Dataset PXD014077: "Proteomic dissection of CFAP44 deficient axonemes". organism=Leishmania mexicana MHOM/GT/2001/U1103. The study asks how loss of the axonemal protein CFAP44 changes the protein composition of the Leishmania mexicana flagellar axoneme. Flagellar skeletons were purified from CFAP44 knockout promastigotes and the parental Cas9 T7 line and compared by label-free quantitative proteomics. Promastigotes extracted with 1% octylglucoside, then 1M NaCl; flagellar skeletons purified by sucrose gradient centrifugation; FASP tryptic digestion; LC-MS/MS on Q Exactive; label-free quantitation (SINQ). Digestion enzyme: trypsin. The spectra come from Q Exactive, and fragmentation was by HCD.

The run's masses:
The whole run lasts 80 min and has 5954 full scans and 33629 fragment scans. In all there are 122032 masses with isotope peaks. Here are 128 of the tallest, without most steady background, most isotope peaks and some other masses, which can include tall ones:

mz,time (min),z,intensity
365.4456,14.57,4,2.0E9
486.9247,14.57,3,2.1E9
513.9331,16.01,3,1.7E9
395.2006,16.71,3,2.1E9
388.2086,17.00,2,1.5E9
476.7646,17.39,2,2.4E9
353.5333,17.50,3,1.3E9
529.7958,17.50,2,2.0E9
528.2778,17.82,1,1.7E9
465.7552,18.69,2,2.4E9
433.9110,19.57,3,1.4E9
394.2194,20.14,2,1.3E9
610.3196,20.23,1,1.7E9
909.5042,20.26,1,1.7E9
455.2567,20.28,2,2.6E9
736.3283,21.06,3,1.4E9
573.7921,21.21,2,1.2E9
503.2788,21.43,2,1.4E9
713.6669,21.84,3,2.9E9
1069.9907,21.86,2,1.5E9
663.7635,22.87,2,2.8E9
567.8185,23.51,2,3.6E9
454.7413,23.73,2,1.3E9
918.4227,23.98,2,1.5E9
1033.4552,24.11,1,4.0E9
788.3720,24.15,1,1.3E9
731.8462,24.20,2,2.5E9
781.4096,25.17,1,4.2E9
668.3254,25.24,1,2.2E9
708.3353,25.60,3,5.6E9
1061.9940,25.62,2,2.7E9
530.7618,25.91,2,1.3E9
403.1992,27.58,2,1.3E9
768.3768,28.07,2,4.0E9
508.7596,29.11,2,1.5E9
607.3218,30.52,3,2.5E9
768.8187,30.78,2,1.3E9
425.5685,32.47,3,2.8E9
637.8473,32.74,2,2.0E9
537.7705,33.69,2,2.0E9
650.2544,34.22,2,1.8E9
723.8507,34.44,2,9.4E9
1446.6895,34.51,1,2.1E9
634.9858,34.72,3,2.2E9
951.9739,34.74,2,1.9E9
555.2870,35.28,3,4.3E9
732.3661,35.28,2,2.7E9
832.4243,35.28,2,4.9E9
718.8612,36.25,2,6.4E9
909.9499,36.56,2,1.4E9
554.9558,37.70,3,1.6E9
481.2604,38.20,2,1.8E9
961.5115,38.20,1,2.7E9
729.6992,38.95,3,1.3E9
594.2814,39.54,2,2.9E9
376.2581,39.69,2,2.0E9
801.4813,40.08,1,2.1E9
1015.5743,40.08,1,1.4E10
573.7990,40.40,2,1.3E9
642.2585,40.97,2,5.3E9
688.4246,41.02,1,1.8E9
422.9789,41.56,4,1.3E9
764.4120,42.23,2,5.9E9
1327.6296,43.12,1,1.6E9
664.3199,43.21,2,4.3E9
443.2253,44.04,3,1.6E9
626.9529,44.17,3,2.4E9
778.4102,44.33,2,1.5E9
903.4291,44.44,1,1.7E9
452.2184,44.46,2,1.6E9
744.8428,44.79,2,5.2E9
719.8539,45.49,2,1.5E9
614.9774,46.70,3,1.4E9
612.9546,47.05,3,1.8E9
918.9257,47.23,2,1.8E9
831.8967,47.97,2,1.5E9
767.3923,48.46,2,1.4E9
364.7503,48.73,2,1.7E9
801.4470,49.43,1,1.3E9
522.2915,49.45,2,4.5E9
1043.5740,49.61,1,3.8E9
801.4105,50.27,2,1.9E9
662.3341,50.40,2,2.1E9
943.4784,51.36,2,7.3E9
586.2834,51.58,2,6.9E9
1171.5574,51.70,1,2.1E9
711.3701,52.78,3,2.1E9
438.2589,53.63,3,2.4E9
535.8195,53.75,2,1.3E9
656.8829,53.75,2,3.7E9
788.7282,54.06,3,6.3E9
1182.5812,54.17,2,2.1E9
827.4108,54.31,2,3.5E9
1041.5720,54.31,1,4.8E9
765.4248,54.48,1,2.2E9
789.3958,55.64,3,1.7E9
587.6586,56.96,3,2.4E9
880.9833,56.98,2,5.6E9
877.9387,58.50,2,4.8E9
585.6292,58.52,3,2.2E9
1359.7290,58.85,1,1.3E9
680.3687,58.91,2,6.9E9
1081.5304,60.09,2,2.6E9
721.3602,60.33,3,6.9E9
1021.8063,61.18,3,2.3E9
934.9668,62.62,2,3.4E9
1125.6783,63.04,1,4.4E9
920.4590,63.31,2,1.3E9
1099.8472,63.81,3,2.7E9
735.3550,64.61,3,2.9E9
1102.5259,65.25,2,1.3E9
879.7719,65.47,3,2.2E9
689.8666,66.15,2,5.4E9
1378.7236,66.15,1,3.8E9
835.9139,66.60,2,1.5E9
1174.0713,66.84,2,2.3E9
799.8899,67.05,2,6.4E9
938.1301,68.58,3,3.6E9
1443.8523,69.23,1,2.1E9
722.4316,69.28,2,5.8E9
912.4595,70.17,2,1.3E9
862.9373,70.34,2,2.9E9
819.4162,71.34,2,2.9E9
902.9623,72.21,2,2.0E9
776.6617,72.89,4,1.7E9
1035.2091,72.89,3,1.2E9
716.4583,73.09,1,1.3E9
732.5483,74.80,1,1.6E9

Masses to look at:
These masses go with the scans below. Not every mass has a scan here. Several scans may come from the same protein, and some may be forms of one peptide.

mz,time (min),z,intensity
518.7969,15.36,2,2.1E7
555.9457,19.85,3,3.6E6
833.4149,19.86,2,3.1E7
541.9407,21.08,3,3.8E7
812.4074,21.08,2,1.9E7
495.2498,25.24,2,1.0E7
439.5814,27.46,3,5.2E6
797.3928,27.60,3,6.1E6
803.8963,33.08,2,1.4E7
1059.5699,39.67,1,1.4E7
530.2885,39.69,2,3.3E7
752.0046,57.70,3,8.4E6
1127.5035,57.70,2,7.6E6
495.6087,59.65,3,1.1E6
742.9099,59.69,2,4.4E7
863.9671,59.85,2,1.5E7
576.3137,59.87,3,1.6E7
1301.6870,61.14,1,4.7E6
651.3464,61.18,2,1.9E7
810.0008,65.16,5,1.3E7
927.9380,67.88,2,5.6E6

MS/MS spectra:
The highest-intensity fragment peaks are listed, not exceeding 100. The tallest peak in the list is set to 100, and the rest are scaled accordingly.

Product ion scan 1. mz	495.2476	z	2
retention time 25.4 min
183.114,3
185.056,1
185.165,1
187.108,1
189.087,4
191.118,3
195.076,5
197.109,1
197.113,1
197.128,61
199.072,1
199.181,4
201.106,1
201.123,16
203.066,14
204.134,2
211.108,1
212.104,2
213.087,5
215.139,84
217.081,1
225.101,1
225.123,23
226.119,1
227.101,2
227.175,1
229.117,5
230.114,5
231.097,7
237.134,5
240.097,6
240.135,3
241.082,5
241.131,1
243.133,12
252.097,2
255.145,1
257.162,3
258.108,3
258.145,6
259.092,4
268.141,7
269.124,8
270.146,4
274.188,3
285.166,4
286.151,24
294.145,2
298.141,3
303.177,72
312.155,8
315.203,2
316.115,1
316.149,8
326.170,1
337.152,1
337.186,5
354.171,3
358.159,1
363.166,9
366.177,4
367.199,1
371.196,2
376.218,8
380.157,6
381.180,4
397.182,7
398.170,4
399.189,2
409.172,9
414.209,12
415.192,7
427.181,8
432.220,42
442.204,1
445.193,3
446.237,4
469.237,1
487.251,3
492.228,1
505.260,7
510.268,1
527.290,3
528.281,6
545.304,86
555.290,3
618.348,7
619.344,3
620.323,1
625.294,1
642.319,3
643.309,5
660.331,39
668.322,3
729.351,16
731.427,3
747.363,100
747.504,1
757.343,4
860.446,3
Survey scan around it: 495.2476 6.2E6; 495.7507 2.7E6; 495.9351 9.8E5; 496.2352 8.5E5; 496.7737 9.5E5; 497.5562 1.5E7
Candidate peptides:
#1 ELSDLEQR: high, 99%
From: Dynein heavy chain (LMXM_28_2880, E9B0B0)
Annotation:
303.18  y2 +QR
432.22  y3 +E
545.30  y4 +L
660.33  y5 +D
747.36  y6 +S
860.45  y7 +L
243.13  b2 +EL
445.19  b4 +SD
285.17  y2-H2O
286.15  y2-NH3
414.21  y3-H2O
415.19  y3-NH3
527.29  y4-H2O
528.28  y4-NH3
642.32  y5-H2O
643.31  y5-NH3
729.35  y6-H2O
225.12  b2-H2O
312.16  b3-H2O
427.18  b4-H2O
215.14  a2
183.11  LS-H2O internal
185.06  SD-H2O internal
201.12  LS internal
203.07  SD internal
229.12  DL internal
230.11  EQ-CO internal
240.10  EQ-H2O internal
258.11  EQ internal
298.14  LSD-H2O internal
316.15  LSD internal
358.16  DLE internal

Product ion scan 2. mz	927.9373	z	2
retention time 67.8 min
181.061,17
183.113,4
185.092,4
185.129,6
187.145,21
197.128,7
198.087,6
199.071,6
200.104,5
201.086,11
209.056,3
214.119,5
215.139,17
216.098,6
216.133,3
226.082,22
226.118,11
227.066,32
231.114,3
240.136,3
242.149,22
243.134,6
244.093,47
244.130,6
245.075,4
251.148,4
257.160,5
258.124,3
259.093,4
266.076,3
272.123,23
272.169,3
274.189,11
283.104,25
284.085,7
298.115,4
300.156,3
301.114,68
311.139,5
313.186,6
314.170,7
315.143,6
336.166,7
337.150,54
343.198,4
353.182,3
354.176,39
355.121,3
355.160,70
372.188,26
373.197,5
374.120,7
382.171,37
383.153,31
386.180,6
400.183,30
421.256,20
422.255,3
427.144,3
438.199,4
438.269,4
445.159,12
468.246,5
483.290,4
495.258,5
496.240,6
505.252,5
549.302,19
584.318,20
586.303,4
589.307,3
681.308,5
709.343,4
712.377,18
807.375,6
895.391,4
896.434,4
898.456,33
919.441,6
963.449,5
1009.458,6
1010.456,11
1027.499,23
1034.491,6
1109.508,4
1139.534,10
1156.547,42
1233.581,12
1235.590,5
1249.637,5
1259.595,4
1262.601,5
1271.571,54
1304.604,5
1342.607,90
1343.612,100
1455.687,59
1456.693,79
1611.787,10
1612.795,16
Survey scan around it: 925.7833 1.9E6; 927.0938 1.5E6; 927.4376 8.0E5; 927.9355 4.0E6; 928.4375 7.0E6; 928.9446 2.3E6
Candidate peptides:
#1 QDGVIADEEWQYFVR: high, 99%
From: Dynein heavy chain (LMXM_28_2880, E9B0B0)
Annotation:
274.19  y2 +VR
421.26  y3 +F
584.32  y4 +Y
712.38  y5 +Q
898.46  y6 +W
1027.50  y7 +E
1156.55  y8 +E
1342.61  y10 +AD
1455.69  y11 +I
1611.79  y13 +GV
244.09  b2 +QD
301.11  b3 +G
400.18  b4 +V
257.16  y2-NH3
505.25  y7-H2O 2+
226.08  b2-H2O
227.07  b2-NH3
283.10  b3-H2O
284.09  b3-NH3
382.17  b4-H2O
383.15  b4-NH3
495.26  b5-H2O
496.24  b5-NH3
216.10  a2
372.19  a4
185.13  IA internal
245.08  DE internal
259.09  EE internal
272.12  DGV internal
300.16  IAD internal
311.14  YF internal
315.14  WQ internal
374.12  DEE internal
445.16  ADEE internal
1343.61  y10 13C
1456.69  y11 13C
1612.80  y13 13C

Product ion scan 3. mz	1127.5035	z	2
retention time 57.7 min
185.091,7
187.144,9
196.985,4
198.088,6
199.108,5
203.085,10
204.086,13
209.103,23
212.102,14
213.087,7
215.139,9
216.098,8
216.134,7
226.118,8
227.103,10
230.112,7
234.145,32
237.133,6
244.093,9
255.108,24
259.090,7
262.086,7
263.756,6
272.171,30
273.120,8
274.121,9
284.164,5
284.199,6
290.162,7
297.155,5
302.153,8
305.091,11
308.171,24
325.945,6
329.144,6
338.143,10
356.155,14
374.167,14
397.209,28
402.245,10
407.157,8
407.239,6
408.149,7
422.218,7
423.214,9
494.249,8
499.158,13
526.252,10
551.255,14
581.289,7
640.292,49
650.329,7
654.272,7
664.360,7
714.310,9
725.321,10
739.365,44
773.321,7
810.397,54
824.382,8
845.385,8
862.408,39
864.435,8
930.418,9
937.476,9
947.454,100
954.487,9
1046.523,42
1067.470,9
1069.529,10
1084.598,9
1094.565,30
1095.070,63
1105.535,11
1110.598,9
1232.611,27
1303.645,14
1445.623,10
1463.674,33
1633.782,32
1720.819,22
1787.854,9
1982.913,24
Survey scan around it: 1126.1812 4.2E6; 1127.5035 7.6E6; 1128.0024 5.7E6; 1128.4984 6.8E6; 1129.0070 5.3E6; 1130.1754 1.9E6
Candidate peptides:
#1 GSQTC[Carbamidomethyl]GSLC[Carbamidomethyl]AWVHAVNEYSK: high, 98%
From: Dynein heavy chain (LMXM_28_2880, E9B0B0)
Annotation:
234.15  y2 +SK
397.21  y3 +Y
526.25  y4 +E
640.29  y5 +N
739.37  y6 +V
810.40  y7 +A
947.45  y8 +H
1046.52  y9 +V
1232.61  y10 +W
1303.65  y11 +A
1463.67  y12 +C[Carbamidomethyl]
1720.82  y15 +GSL
273.12  b3 +GSQ
374.17  b4 +T
216.13  y2-H2O
930.42  y8-NH3
255.11  b3-H2O
356.16  b4-H2O
773.32  b8-H2O
198.09  SQ-H2O internal
209.10  HA internal
212.10  QT-H2O internal
216.10  SQ internal
230.11  QT internal
237.13  VH internal
244.09  NE internal
262.09  TC[Carbamidomethyl] internal
274.12  LC[Carbamidomethyl] internal
305.09  C[Carbamidomethyl]GS internal
308.17  VHA internal
407.16  NEY internal
407.24  VHAV internal
422.22  HAVN internal
423.21  WVH internal
494.25  AWVH internal

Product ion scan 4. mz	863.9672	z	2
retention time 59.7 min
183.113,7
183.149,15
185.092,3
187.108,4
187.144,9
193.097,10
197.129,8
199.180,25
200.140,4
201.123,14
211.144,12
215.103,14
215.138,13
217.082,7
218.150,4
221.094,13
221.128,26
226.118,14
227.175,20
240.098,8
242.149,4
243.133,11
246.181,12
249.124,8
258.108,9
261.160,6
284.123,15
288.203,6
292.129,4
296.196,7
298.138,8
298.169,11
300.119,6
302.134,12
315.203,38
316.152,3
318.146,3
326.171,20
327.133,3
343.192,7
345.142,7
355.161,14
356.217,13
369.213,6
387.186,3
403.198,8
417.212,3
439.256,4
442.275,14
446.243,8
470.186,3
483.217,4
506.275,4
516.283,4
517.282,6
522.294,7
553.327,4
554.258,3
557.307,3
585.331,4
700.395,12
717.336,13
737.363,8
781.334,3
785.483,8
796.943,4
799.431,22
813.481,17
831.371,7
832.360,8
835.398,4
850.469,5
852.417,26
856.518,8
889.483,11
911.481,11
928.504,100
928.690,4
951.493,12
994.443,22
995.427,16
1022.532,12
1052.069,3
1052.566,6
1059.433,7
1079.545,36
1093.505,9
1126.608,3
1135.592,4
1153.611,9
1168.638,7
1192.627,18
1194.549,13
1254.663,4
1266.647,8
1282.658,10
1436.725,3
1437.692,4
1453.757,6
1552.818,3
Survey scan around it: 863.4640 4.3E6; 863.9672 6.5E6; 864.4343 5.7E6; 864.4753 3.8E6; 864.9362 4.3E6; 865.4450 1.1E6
Candidate peptides:
#1 RWPLFIDPQEQAVK: high, 99%
From: Dynein heavy chain (LMXM_28_2880, E9B0B0)
Annotation:
246.18  y2 +VK
799.43  y7
343.19  b2 +RW
553.33  b4 +PL
700.40  b5 +F
813.48  b6 +I
928.50  b7 +D
1153.61  b9 +PQ
1282.66  b10 +E
1552.82  y13-H2O
911.48  b7-NH3
1135.59  b9-H2O
785.48  a6
1254.66  a10
326.17  IDP internal
355.16  PQE internal
470.19  DPQE internal
483.22  PQEQ internal
554.26  PQEQA internal

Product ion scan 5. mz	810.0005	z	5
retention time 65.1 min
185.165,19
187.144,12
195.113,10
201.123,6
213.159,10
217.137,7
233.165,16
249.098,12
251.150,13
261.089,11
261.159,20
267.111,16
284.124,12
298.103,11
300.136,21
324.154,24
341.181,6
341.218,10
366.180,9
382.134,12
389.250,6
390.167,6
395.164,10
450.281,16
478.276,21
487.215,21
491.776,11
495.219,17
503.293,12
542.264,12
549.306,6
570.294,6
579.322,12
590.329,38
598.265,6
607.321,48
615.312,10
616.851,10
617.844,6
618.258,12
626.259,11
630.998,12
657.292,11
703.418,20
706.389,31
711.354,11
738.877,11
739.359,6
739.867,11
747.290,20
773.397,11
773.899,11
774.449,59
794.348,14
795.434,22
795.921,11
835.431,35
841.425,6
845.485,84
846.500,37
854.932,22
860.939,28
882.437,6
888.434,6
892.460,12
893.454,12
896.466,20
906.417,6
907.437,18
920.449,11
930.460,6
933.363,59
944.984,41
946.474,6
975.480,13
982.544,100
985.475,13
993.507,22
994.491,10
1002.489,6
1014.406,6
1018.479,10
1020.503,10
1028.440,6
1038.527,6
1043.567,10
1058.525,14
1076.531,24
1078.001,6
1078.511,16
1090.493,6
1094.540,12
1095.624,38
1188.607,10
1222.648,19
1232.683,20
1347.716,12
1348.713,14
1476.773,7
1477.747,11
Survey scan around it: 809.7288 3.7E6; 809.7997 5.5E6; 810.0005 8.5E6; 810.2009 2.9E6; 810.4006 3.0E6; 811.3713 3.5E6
Candidate peptides:
#1 LVQHEVEGTTKPPEYMEADPAMLEDHLHAAISNLTR at M+3: high, 99%
From: Dynein heavy chain (LMXM_28_2880, E9B0B0)
Annotation:
389.25  y3 +LTR
503.29  y4 +N
590.33  y5 +S
703.42  y6 +I
774.45  y7 +A
845.49  y8 +A
982.54  y9 +H
491.78  y9 2+
1095.62  y10 +L
1232.68  y11 +H
616.85  y11 2+
1347.72  y12 +D
1476.77  y13 +E
738.88  y13 2+
795.43  y14 2+ +L
860.94  y15 2+ +M
896.47  y16 2+ +A
944.98  y17 2+ +P
1002.49  y18 2+ +D
213.16  b2 +LV
341.22  b3 +Q
478.28  b4 +H
607.32  b5 +E
706.39  b6 +V
835.43  b7 +E
892.46  b8 +G
993.51  b9 +T
1094.54  b10 +T
1222.65  b11 +K
773.40  b14 2+ +PPE
854.93  b15 2+ +Y
570.29  b15 3+
920.45  b16 2+ +M
1020.50  b18 2+ +EA
1078.00  b19 2+ +D
1090.49  b29 3+
975.48  b9-H2O
1076.53  b10-H2O
185.17  a2
450.28  a4
579.32  a5
195.11  PP internal
201.12  IS internal
249.10  HE-H2O internal
251.15  HL internal
261.09  ME internal
267.11  HE internal
284.12  ADP internal
300.14  PAM internal
324.15  PPE internal
366.18  HEV internal
382.13  EDH internal
390.17  PEY internal
495.22  HEVE internal
542.26  PAMLE internal
618.26  PPEYM internal
657.29  PAMLED internal
773.90  b14 2+ 13C
1078.51  b19 2+ 13C
1348.71  y12 13C

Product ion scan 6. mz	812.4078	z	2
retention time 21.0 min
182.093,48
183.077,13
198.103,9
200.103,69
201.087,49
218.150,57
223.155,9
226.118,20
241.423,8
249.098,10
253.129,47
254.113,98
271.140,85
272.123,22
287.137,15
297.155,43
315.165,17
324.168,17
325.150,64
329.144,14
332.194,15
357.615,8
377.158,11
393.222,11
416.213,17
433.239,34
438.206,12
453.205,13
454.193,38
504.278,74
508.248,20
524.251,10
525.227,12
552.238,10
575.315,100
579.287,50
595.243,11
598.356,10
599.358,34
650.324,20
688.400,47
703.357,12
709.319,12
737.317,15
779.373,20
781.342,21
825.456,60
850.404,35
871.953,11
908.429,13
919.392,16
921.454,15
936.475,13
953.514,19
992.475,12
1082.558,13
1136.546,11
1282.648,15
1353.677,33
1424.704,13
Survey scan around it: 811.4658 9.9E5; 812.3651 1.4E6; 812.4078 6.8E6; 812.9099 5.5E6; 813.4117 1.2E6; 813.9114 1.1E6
Candidate peptides:
#1 QAAAEAEQHLAATNAK: high, 99%
From: Dynein heavy chain (LMXM_28_2880, E9B0B0)
Annotation:
218.15  y2 +AK
332.19  y3 +N
433.24  y4 +T
504.28  y5 +A
575.32  y6 +A
688.40  y7 +L
825.46  y8 +H
953.51  y9 +Q
1082.56  y10 +E
1282.65  y12 +EA
1353.68  y13 +A
1424.70  y14 +A
200.10  b2 +QA
271.14  b3 +A
315.17  y3-NH3
416.21  y4-NH3
182.09  b2-H2O
183.08  b2-NH3
253.13  b3-H2O
254.11  b3-NH3
324.17  b4-H2O
325.15  b4-NH3
453.21  b5-H2O
454.19  b5-NH3
524.25  b6-H2O
525.23  b6-NH3
781.34  b8-H2O
919.39  b9-NH3
201.09  AE internal
272.12  AAE internal
287.14  ATN internal
329.14  AEQ internal
393.22  HLAA internal
508.25  EQHL internal

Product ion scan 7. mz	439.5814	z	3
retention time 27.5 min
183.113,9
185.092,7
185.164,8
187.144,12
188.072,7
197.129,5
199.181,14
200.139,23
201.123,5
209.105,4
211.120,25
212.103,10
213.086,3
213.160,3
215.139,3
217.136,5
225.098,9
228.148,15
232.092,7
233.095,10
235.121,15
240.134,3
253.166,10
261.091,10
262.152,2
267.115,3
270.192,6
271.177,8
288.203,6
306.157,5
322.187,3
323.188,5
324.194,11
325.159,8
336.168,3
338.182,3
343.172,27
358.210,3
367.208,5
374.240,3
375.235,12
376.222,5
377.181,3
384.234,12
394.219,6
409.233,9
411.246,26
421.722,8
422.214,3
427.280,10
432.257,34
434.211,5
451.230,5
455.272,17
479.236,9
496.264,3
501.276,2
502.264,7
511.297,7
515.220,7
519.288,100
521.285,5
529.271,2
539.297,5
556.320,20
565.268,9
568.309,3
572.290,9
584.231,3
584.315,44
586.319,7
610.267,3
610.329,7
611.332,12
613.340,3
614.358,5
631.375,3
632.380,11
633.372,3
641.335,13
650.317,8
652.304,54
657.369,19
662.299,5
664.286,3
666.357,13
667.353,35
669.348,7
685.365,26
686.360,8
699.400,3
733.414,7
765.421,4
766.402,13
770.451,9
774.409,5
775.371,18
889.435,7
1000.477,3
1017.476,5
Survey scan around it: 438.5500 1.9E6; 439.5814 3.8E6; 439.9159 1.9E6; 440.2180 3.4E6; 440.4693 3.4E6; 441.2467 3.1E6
Candidate peptides:
#1 LRNAETLSGSLR: high, 99%
From: Dynein heavy chain (LMXM_28_2880, E9B0B0)
Annotation:
288.20  y2 +LR
375.24  y3 +S
432.26  y4 +G
519.29  y5 +S
632.38  y6 +L
733.41  y7 +T
367.21  y7 2+
270.19  b2 +LR
384.23  b3 +N
455.27  b4 +A
584.32  b5 +E
685.37  b6 +T
271.18  y2-NH3
358.21  y3-NH3
501.28  y5-H2O
502.26  y5-NH3
614.36  y6-H2O
253.17  b2-NH3
667.35  b6-H2O
427.28  a4
556.32  a5
657.37  a6
232.09  SGS internal

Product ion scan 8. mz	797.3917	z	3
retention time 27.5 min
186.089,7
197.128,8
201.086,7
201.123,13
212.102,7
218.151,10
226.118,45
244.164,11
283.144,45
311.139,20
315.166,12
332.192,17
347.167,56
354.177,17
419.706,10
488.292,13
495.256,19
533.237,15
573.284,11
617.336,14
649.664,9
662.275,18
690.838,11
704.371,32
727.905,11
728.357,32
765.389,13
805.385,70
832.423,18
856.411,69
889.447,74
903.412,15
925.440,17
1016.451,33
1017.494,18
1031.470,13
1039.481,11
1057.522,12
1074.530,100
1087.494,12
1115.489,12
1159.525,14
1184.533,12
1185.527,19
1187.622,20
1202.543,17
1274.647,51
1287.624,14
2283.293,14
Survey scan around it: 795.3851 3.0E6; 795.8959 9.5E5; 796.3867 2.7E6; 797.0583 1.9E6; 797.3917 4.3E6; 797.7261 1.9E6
Candidate peptides:
#1 AEERELQC[Carbamidomethyl]VSLGQGQSENAKR at M+1: high, 99%
From: Dynein heavy chain (LMXM_28_2880, E9B0B0)
Annotation:
488.29  y4
617.34  y5 +E
704.37  y6 +S
832.42  y7 +Q
889.45  y8 +G
1017.49  y9 +Q
1074.53  y10 +G
1187.62  y11 +L
1274.65  y12 +S
201.09  b2 +AE
728.36  b6
856.41  b7 +Q
1016.45  b8 +C[Carbamidomethyl]
1202.54  b10 +VS
419.71  b7-H2O 2+
1184.53  b10-H2O
1185.53  b10-NH3
186.09  GQ internal
201.12  SL internal

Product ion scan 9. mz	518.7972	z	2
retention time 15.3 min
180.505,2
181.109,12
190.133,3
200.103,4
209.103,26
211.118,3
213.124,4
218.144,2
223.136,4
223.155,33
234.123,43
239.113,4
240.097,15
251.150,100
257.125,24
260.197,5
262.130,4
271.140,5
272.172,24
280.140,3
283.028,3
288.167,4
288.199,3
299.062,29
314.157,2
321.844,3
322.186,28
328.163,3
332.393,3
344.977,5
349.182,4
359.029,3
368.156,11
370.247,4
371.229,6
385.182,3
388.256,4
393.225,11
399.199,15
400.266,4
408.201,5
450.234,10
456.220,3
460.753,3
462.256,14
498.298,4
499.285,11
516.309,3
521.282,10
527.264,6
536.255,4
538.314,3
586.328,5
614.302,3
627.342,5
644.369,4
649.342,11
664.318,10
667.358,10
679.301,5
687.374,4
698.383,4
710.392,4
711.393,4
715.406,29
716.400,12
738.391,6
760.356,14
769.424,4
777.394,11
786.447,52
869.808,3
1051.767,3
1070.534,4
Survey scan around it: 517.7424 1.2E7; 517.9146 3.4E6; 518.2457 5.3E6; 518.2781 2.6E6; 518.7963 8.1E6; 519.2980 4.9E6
Candidate peptides:
#1 LHAAQQQLK: high, 99%
From: Dynein heavy chain (LMXM_28_2880, E9B0B0)
Annotation:
260.20  y2 +LK
388.26  y3 +Q
516.31  y4 +Q
644.37  y5 +Q
715.41  y6 +A
786.45  y7 +A
462.26  y8 2+ +H
251.15  b2 +LH
322.19  b3 +A
393.23  b4 +A
521.28  b5 +Q
649.34  b6 +Q
777.39  b7 +Q
370.25  y3-H2O
371.23  y3-NH3
499.29  y4-NH3
627.34  y5-NH3
698.38  y6-NH3
769.42  y7-NH3
223.16  a2
181.11  HA-CO internal
200.10  AQ internal
209.10  HA internal
257.13  QQ internal
271.14  AAQ internal
280.14  HAA internal
328.16  AQQ internal
385.18  QQQ internal
399.20  AAQQ internal
408.20  HAAQ internal
456.22  AQQQ internal

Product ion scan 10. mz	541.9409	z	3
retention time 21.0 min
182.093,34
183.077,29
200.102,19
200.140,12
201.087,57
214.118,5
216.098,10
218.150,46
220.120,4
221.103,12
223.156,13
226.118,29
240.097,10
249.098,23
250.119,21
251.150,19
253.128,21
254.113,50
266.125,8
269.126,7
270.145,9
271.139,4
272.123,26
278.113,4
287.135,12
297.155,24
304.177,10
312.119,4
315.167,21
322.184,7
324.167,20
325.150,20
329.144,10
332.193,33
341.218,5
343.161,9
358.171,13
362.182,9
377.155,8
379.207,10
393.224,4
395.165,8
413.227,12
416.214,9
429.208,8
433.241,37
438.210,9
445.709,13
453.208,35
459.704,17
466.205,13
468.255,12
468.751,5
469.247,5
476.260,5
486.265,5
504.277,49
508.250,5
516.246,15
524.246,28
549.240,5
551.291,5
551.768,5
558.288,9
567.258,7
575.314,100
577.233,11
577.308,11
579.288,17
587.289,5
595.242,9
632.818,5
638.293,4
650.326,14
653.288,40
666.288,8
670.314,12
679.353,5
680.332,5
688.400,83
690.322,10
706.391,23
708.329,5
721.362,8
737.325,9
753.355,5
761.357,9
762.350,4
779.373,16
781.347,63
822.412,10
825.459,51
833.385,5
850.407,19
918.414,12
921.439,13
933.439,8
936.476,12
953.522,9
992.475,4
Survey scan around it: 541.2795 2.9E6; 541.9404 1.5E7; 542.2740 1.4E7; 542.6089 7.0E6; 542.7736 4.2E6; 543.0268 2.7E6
The same neutral mass as scan 6, in a different charge state and at about the same time. Shared peaks include that scan's y2, y3, y4, y5, y6, y7, y8 and y9.
Candidate peptides:
#1 QAAAEAEQHLAATNAK: high, 99%
From: Dynein heavy chain (LMXM_28_2880, E9B0B0)
Annotation:
218.15  y2 +AK
332.19  y3 +N
433.24  y4 +T
504.28  y5 +A
575.31  y6 +A
688.40  y7 +L
825.46  y8 +H
413.23  y8 2+
953.52  y9 +Q
577.31  y11 2+ +AE
200.10  b2 +QA
271.14  b3 +A
200.14  y2-H2O
315.17  y3-NH3
416.21  y4-NH3
486.27  y5-H2O
558.29  y6-NH3
936.48  y9-NH3
468.26  y9-H2O 2+
468.75  y9-NH3 2+
632.82  y12-H2O 2+
182.09  b2-H2O
183.08  b2-NH3
253.13  b3-H2O
254.11  b3-NH3
324.17  b4-H2O
325.15  b4-NH3
453.21  b5-H2O
524.25  b6-H2O
653.29  b7-H2O
781.35  b8-H2O
918.41  b9-H2O
459.70  b9-H2O 2+
516.25  b10-H2O 2+
551.77  b11-H2O 2+
587.29  b12-H2O 2+
638.29  b13-NH3 2+
201.09  AE internal
214.12  AAA internal
216.10  TN internal
223.16  HL-CO internal
251.15  HL internal
266.13  QH internal
269.13  ATN-H2O internal
272.12  AAE internal
287.14  ATN internal
322.18  HLA internal
329.14  AEQ internal
343.16  AAAE internal
358.17  AATN internal
377.16  EQH-H2O internal
379.21  QHL internal
393.22  HLAA internal
395.17  EQH internal
466.21  AEQH internal
508.25  EQHL internal

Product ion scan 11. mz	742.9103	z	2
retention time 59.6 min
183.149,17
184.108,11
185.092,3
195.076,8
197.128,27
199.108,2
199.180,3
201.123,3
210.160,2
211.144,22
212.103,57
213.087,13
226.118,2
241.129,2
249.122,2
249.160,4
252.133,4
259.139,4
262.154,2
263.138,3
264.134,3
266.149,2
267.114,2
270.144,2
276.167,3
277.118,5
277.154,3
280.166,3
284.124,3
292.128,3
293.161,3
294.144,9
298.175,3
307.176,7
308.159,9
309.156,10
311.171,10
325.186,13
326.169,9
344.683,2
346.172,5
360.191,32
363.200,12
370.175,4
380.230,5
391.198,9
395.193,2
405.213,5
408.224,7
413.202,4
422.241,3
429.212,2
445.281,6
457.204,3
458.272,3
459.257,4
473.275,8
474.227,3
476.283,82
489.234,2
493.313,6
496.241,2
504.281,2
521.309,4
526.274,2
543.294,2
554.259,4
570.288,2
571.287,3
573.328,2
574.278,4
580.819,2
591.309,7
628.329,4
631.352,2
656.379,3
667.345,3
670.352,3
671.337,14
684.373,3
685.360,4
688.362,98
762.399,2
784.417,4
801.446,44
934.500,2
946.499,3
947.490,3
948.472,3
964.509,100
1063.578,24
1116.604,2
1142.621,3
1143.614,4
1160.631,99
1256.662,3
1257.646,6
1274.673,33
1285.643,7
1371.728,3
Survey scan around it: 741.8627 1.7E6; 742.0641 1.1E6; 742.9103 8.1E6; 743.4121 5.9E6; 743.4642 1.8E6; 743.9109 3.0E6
Candidate peptides:
#1 LPNPVYLPDISTR: high, 99%
From: Dynein heavy chain (LMXM_28_2880, E9B0B0)
Annotation:
276.17  y2 +TR
363.20  y3 +S
476.28  y4 +I
591.31  y5 +D
688.36  y6 +P
344.68  y6 2+
801.45  y7 +L
964.51  y8 +Y
1063.58  y9 +V
1160.63  y10 +P
580.82  y10 2+
1274.67  y11 +N
1371.73  y12 +P
211.14  b2 +LP
325.19  b3 +N
422.24  b4 +P
521.31  b5 +V
684.37  b6 +Y
259.14  y2-NH3
346.17  y3-NH3
458.27  y4-H2O
459.26  y4-NH3
574.28  y5-NH3
670.35  y6-H2O
671.34  y6-NH3
784.42  y7-NH3
946.50  y8-H2O
947.49  y8-NH3
1142.62  y10-H2O
1143.61  y10-NH3
1256.66  y11-H2O
1257.65  y11-NH3
307.18  b3-H2O
308.16  b3-NH3
405.21  b4-NH3
504.28  b5-NH3
667.35  b6-NH3
183.15  a2
493.31  a5
656.38  a6
184.11  PN-CO internal
185.09  PD-CO internal
197.13  PV internal
201.12  IS internal
212.10  PN internal
213.09  PD internal
249.16  YL-CO internal
263.14  VY internal
277.15  YL internal
309.16  PNP internal
311.17  NPV internal
326.17  LPD internal
360.19  PVY internal
408.22  PNPV internal
413.20  PDIS internal
473.28  PVYL internal
489.23  YLPD internal
571.29  PNPVY internal
685.36  PVYLPD internal

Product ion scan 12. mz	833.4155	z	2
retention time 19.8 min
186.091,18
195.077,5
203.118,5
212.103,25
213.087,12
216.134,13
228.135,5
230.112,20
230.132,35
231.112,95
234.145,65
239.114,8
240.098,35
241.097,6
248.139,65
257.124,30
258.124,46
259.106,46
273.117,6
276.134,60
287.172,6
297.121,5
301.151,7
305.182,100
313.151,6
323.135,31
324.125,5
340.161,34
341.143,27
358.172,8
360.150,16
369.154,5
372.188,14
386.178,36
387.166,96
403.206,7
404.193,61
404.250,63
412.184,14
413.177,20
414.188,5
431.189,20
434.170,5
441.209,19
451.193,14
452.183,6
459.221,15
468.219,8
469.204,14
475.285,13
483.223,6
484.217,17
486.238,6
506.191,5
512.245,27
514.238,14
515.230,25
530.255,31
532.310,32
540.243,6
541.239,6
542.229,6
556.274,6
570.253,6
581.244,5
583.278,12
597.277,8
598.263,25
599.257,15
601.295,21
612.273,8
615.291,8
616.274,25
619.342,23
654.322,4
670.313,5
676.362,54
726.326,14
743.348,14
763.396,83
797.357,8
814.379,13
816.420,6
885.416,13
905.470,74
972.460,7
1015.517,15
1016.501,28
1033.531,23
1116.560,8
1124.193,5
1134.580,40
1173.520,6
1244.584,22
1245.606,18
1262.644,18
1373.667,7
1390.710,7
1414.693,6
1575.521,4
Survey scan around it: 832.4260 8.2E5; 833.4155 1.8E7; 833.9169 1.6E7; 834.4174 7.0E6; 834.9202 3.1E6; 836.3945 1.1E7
Candidate peptides:
#1 QFQQTQAASGSGAVASK: high, 99%
From: Dynein heavy chain (LMXM_28_2880, E9B0B0)
Annotation:
234.15  y2 +SK
305.18  y3 +A
404.25  y4 +V
475.29  y5 +A
532.31  y6 +G
619.34  y7 +S
676.36  y8 +G
763.40  y9 +S
905.47  y11 +AA
1033.53  y12 +Q
1134.58  y13 +T
1262.64  y14 +Q
1390.71  y15 +Q
276.13  b2 +QF
404.19  b3 +Q
216.13  y2-H2O
287.17  y3-H2O
816.42  y10-H2O
1015.52  y12-H2O
1016.50  y12-NH3
1116.56  y13-H2O
1245.61  y14-NH3
1373.67  y15-NH3
258.12  b2-H2O
259.11  b2-NH3
386.18  b3-H2O
387.17  b3-NH3
514.24  b4-H2O
515.23  b4-NH3
615.29  b5-H2O
616.27  b5-NH3
743.35  b6-H2O
814.38  b7-H2O
885.42  b8-H2O
972.46  b9-H2O
1173.52  b12-H2O
1244.58  b13-H2O
248.14  a2
212.10  QT-H2O internal
228.14  GAV internal
230.11  QT internal
257.12  QQ internal
301.15  TQA internal
340.16  QQT-H2O internal
358.17  QQT internal
372.19  TQAA internal

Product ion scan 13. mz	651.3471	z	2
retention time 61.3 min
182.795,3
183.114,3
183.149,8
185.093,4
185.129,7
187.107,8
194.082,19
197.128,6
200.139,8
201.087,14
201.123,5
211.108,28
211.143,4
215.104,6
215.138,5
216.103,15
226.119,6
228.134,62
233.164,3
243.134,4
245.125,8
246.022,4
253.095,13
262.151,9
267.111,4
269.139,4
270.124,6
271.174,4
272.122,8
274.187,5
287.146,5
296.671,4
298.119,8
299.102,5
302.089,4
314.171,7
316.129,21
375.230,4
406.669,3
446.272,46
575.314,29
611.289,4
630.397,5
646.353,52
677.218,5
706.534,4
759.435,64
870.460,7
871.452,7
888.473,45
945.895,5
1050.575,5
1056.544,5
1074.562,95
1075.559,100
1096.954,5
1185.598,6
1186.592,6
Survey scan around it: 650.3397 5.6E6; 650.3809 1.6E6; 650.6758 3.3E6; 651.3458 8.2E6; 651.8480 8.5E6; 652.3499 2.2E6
Candidate peptides:
#1 VQWELAEALSR: high, 99%
From: Dynein heavy chain (LMXM_28_2880, E9B0B0)
Annotation:
262.15  y2 +SR
375.23  y3 +L
446.27  y4 +A
575.31  y5 +E
646.35  y6 +A
759.44  y7 +L
888.47  y8 +E
1074.56  y9 +W
228.13  b2 +VQ
245.13  y2-NH3
870.46  y8-H2O
871.45  y8-NH3
1056.54  y9-H2O
1185.60  y10-NH3
211.11  b2-NH3
200.14  a2
183.11  LS-H2O internal
185.13  LA internal
201.09  AE internal
201.12  LS internal
215.14  EL-CO internal
243.13  EL internal
272.12  AEA internal
298.12  WE-H2O internal
314.17  ELA internal
316.13  WE internal
1075.56  y9 13C
1186.59  y10-NH3 13C

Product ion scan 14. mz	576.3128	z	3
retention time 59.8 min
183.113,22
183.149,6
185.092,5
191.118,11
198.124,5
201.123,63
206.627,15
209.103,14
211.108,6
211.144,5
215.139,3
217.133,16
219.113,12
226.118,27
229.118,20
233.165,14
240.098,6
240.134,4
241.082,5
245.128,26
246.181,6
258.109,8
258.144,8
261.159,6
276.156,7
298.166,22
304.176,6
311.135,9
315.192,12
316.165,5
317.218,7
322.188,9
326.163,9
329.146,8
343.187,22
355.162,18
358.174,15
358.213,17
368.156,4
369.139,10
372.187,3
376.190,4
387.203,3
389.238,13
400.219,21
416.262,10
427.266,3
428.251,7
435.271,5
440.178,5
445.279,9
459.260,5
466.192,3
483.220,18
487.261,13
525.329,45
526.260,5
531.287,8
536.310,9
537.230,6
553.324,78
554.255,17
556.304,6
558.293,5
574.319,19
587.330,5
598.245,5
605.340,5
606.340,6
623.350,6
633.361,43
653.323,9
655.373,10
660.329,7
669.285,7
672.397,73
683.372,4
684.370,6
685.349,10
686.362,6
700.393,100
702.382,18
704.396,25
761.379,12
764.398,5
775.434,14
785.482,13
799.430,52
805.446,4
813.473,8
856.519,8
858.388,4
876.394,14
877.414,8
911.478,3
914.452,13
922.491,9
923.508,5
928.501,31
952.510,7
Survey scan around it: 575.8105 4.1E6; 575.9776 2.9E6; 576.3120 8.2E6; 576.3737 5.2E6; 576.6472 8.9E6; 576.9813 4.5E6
Same neutral mass as scan 4, at another charge and at about the same time. The peaks in common include scan 4's b2, b4, b5, b6, b7, y2 and y7.
Candidate peptides:
#1 RWPLFIDPQEQAVK: high, 99%
From: Dynein heavy chain (LMXM_28_2880, E9B0B0)
Annotation:
246.18  y2 +VK
317.22  y3 +A
445.28  y4 +Q
574.32  y5 +E
702.38  y6 +Q
799.43  y7 +P
400.22  y7 2+
914.45  y8 +D
343.19  b2 +RW
553.32  b4 +PL
700.39  b5 +F
813.47  b6 +I
928.50  b7 +D
427.27  y4-H2O
428.25  y4-NH3
556.30  y5-H2O
684.37  y6-H2O
685.35  y6-NH3
326.16  b2-NH3
683.37  b5-NH3
911.48  b7-NH3
315.19  a2
525.33  a4
672.40  a5
785.48  a6
311.14  EQA-H2O internal
329.15  EQA internal
355.16  PQE internal
358.21  PLF internal
483.22  PQEQ internal
554.26  PQEQA internal
653.32  PQEQAV internal

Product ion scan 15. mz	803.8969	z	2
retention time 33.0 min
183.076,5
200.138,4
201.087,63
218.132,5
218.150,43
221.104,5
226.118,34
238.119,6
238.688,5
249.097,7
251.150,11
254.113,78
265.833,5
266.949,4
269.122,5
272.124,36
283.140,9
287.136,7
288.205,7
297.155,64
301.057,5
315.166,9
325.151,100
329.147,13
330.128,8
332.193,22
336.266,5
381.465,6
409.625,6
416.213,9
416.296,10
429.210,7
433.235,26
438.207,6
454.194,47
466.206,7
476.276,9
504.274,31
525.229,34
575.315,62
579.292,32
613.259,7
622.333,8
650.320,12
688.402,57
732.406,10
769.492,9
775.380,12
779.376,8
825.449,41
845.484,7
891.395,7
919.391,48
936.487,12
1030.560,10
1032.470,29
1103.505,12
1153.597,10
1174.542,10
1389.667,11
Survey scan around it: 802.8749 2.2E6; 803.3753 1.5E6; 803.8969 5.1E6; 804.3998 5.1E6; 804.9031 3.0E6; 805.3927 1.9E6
Compared with scan 10, this peptide measures about 17.02 Da lighter. The peaks in common include scan 10's y2, y3, y4, y5, y6, y7 and y8. Moved by the same mass: scan 10's b2 to 183.08, b3 to 254.11.
Candidate peptides:
#1 [Gln->pyro-Glu]-QAAAEAEQHLAATNAK: high, 99%
From: Dynein heavy chain (LMXM_28_2880, E9B0B0)
Annotation:
218.15  y2 +AK
332.19  y3 +N
433.24  y4 +T
504.27  y5 +A
575.32  y6 +A
688.40  y7 +L
825.45  y8 +H
1153.60  y11 +AEQ
183.08  b2 +[Gln->pyro-Glu]-QA
254.11  b3 +A
325.15  b4 +A
454.19  b5 +E
525.23  b6 +A
919.39  b9 +EQH
1032.47  b10 +L
1103.51  b11 +A
1174.54  b12 +A
200.14  y2-H2O
315.17  y3-NH3
416.21  y4-NH3
936.49  y9-NH3
226.12  a3
297.16  a4
891.40  a9
201.09  AE internal
251.15  HL internal
269.12  ATN-H2O internal
272.12  AAE internal
287.14  ATN internal
329.15  AEQ internal
330.13  EAE internal
466.21  AEQH internal

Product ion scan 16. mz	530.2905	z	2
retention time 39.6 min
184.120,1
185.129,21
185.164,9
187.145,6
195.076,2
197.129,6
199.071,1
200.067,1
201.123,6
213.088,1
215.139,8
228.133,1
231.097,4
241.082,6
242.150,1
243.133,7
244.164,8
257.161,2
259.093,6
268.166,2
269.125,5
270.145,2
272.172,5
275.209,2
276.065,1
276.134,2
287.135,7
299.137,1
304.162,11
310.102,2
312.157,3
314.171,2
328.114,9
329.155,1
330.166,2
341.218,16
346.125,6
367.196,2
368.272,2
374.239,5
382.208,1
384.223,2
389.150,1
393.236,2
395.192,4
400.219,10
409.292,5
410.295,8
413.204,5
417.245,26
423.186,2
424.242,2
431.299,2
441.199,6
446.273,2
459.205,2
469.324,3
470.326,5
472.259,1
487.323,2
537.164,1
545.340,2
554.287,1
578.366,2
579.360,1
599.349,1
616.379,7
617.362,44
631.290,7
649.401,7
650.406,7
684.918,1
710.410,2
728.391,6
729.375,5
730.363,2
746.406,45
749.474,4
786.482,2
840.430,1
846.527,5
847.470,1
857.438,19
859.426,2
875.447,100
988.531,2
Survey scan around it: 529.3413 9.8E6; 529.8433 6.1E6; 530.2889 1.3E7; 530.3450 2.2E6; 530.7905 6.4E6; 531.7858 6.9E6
Candidate peptides:
#1 AIEESILER: high, 99%
From: Dynein heavy chain (LMXM_28_2880, E9B0B0)
Annotation:
304.16  y2 +ER
417.25  y3 +L
617.36  y5 +SI
746.41  y6 +E
875.45  y7 +E
988.53  y8 +I
185.13  b2 +AI
314.17  b3 +E
287.14  y2-NH3
400.22  y3-NH3
599.35  y5-H2O
728.39  y6-H2O
729.38  y6-NH3
857.44  y7-H2O
201.12  SI internal
215.14  IE-CO internal
231.10  EE-CO internal
241.08  EE-H2O internal
243.13  IE internal
259.09  EE internal
312.16  ESI-H2O internal
328.11  EES-H2O internal
330.17  ESI internal
346.13  EES internal
459.21  IEES internal

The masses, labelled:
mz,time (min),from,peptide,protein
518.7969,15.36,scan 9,LHAAQQQLK,Dynein heavy chain (E9B0B0)
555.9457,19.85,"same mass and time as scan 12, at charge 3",QFQQTQAASGSGAVASK,Dynein heavy chain (E9B0B0)
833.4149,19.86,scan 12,QFQQTQAASGSGAVASK,Dynein heavy chain (E9B0B0)
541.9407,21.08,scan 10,QAAAEAEQHLAATNAK,Dynein heavy chain (E9B0B0)
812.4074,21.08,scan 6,QAAAEAEQHLAATNAK,Dynein heavy chain (E9B0B0)
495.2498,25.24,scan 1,ELSDLEQR,Dynein heavy chain (E9B0B0)
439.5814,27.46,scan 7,LRNAETLSGSLR,Dynein heavy chain (E9B0B0)
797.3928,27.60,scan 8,AEERELQC[Carbamidomethyl]VSLGQGQSENAKR at M+1,Dynein heavy chain (E9B0B0)
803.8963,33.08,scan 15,[Gln->pyro-Glu]-QAAAEAEQHLAATNAK,Dynein heavy chain (E9B0B0)
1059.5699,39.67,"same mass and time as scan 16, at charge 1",AIEESILER,Dynein heavy chain (E9B0B0)
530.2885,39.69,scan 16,AIEESILER,Dynein heavy chain (E9B0B0)
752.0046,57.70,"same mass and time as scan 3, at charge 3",GSQTC[Carbamidomethyl]GSLC[Carbamidomethyl]AWVHAVNEYSK,Dynein heavy chain (E9B0B0)
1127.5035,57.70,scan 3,GSQTC[Carbamidomethyl]GSLC[Carbamidomethyl]AWVHAVNEYSK,Dynein heavy chain (E9B0B0)
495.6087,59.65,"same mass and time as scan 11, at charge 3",LPNPVYLPDISTR,Dynein heavy chain (E9B0B0)
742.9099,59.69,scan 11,LPNPVYLPDISTR,Dynein heavy chain (E9B0B0)
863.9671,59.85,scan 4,RWPLFIDPQEQAVK,Dynein heavy chain (E9B0B0)
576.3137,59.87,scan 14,RWPLFIDPQEQAVK,Dynein heavy chain (E9B0B0)
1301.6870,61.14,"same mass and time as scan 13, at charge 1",VQWELAEALSR,Dynein heavy chain (E9B0B0)
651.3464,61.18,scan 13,VQWELAEALSR,Dynein heavy chain (E9B0B0)
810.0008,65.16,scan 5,LVQHEVEGTTKPPEYMEADPAMLEDHLHAAISNLTR at M+3,Dynein heavy chain (E9B0B0)
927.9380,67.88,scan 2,QDGVIADEEWQYFVR,Dynein heavy chain (E9B0B0)

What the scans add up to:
- Scans 1, 2, 3, 4, 5, 6, 7, 8, 9, 10, 11, 12, 13, 14, 15 and 16: 13 peptides of Dynein heavy chain (LMXM_28_2880, E9B0B0). These scans cover residues 2944-2963, 2973-2997, 3002-3009, 3031-3042, 3146-3159, 3164-3180, 3263-3275, 3324-3332, 3415-3450, 3479-3493, 3516-3526 and 3641-3661 of its 4230 residues.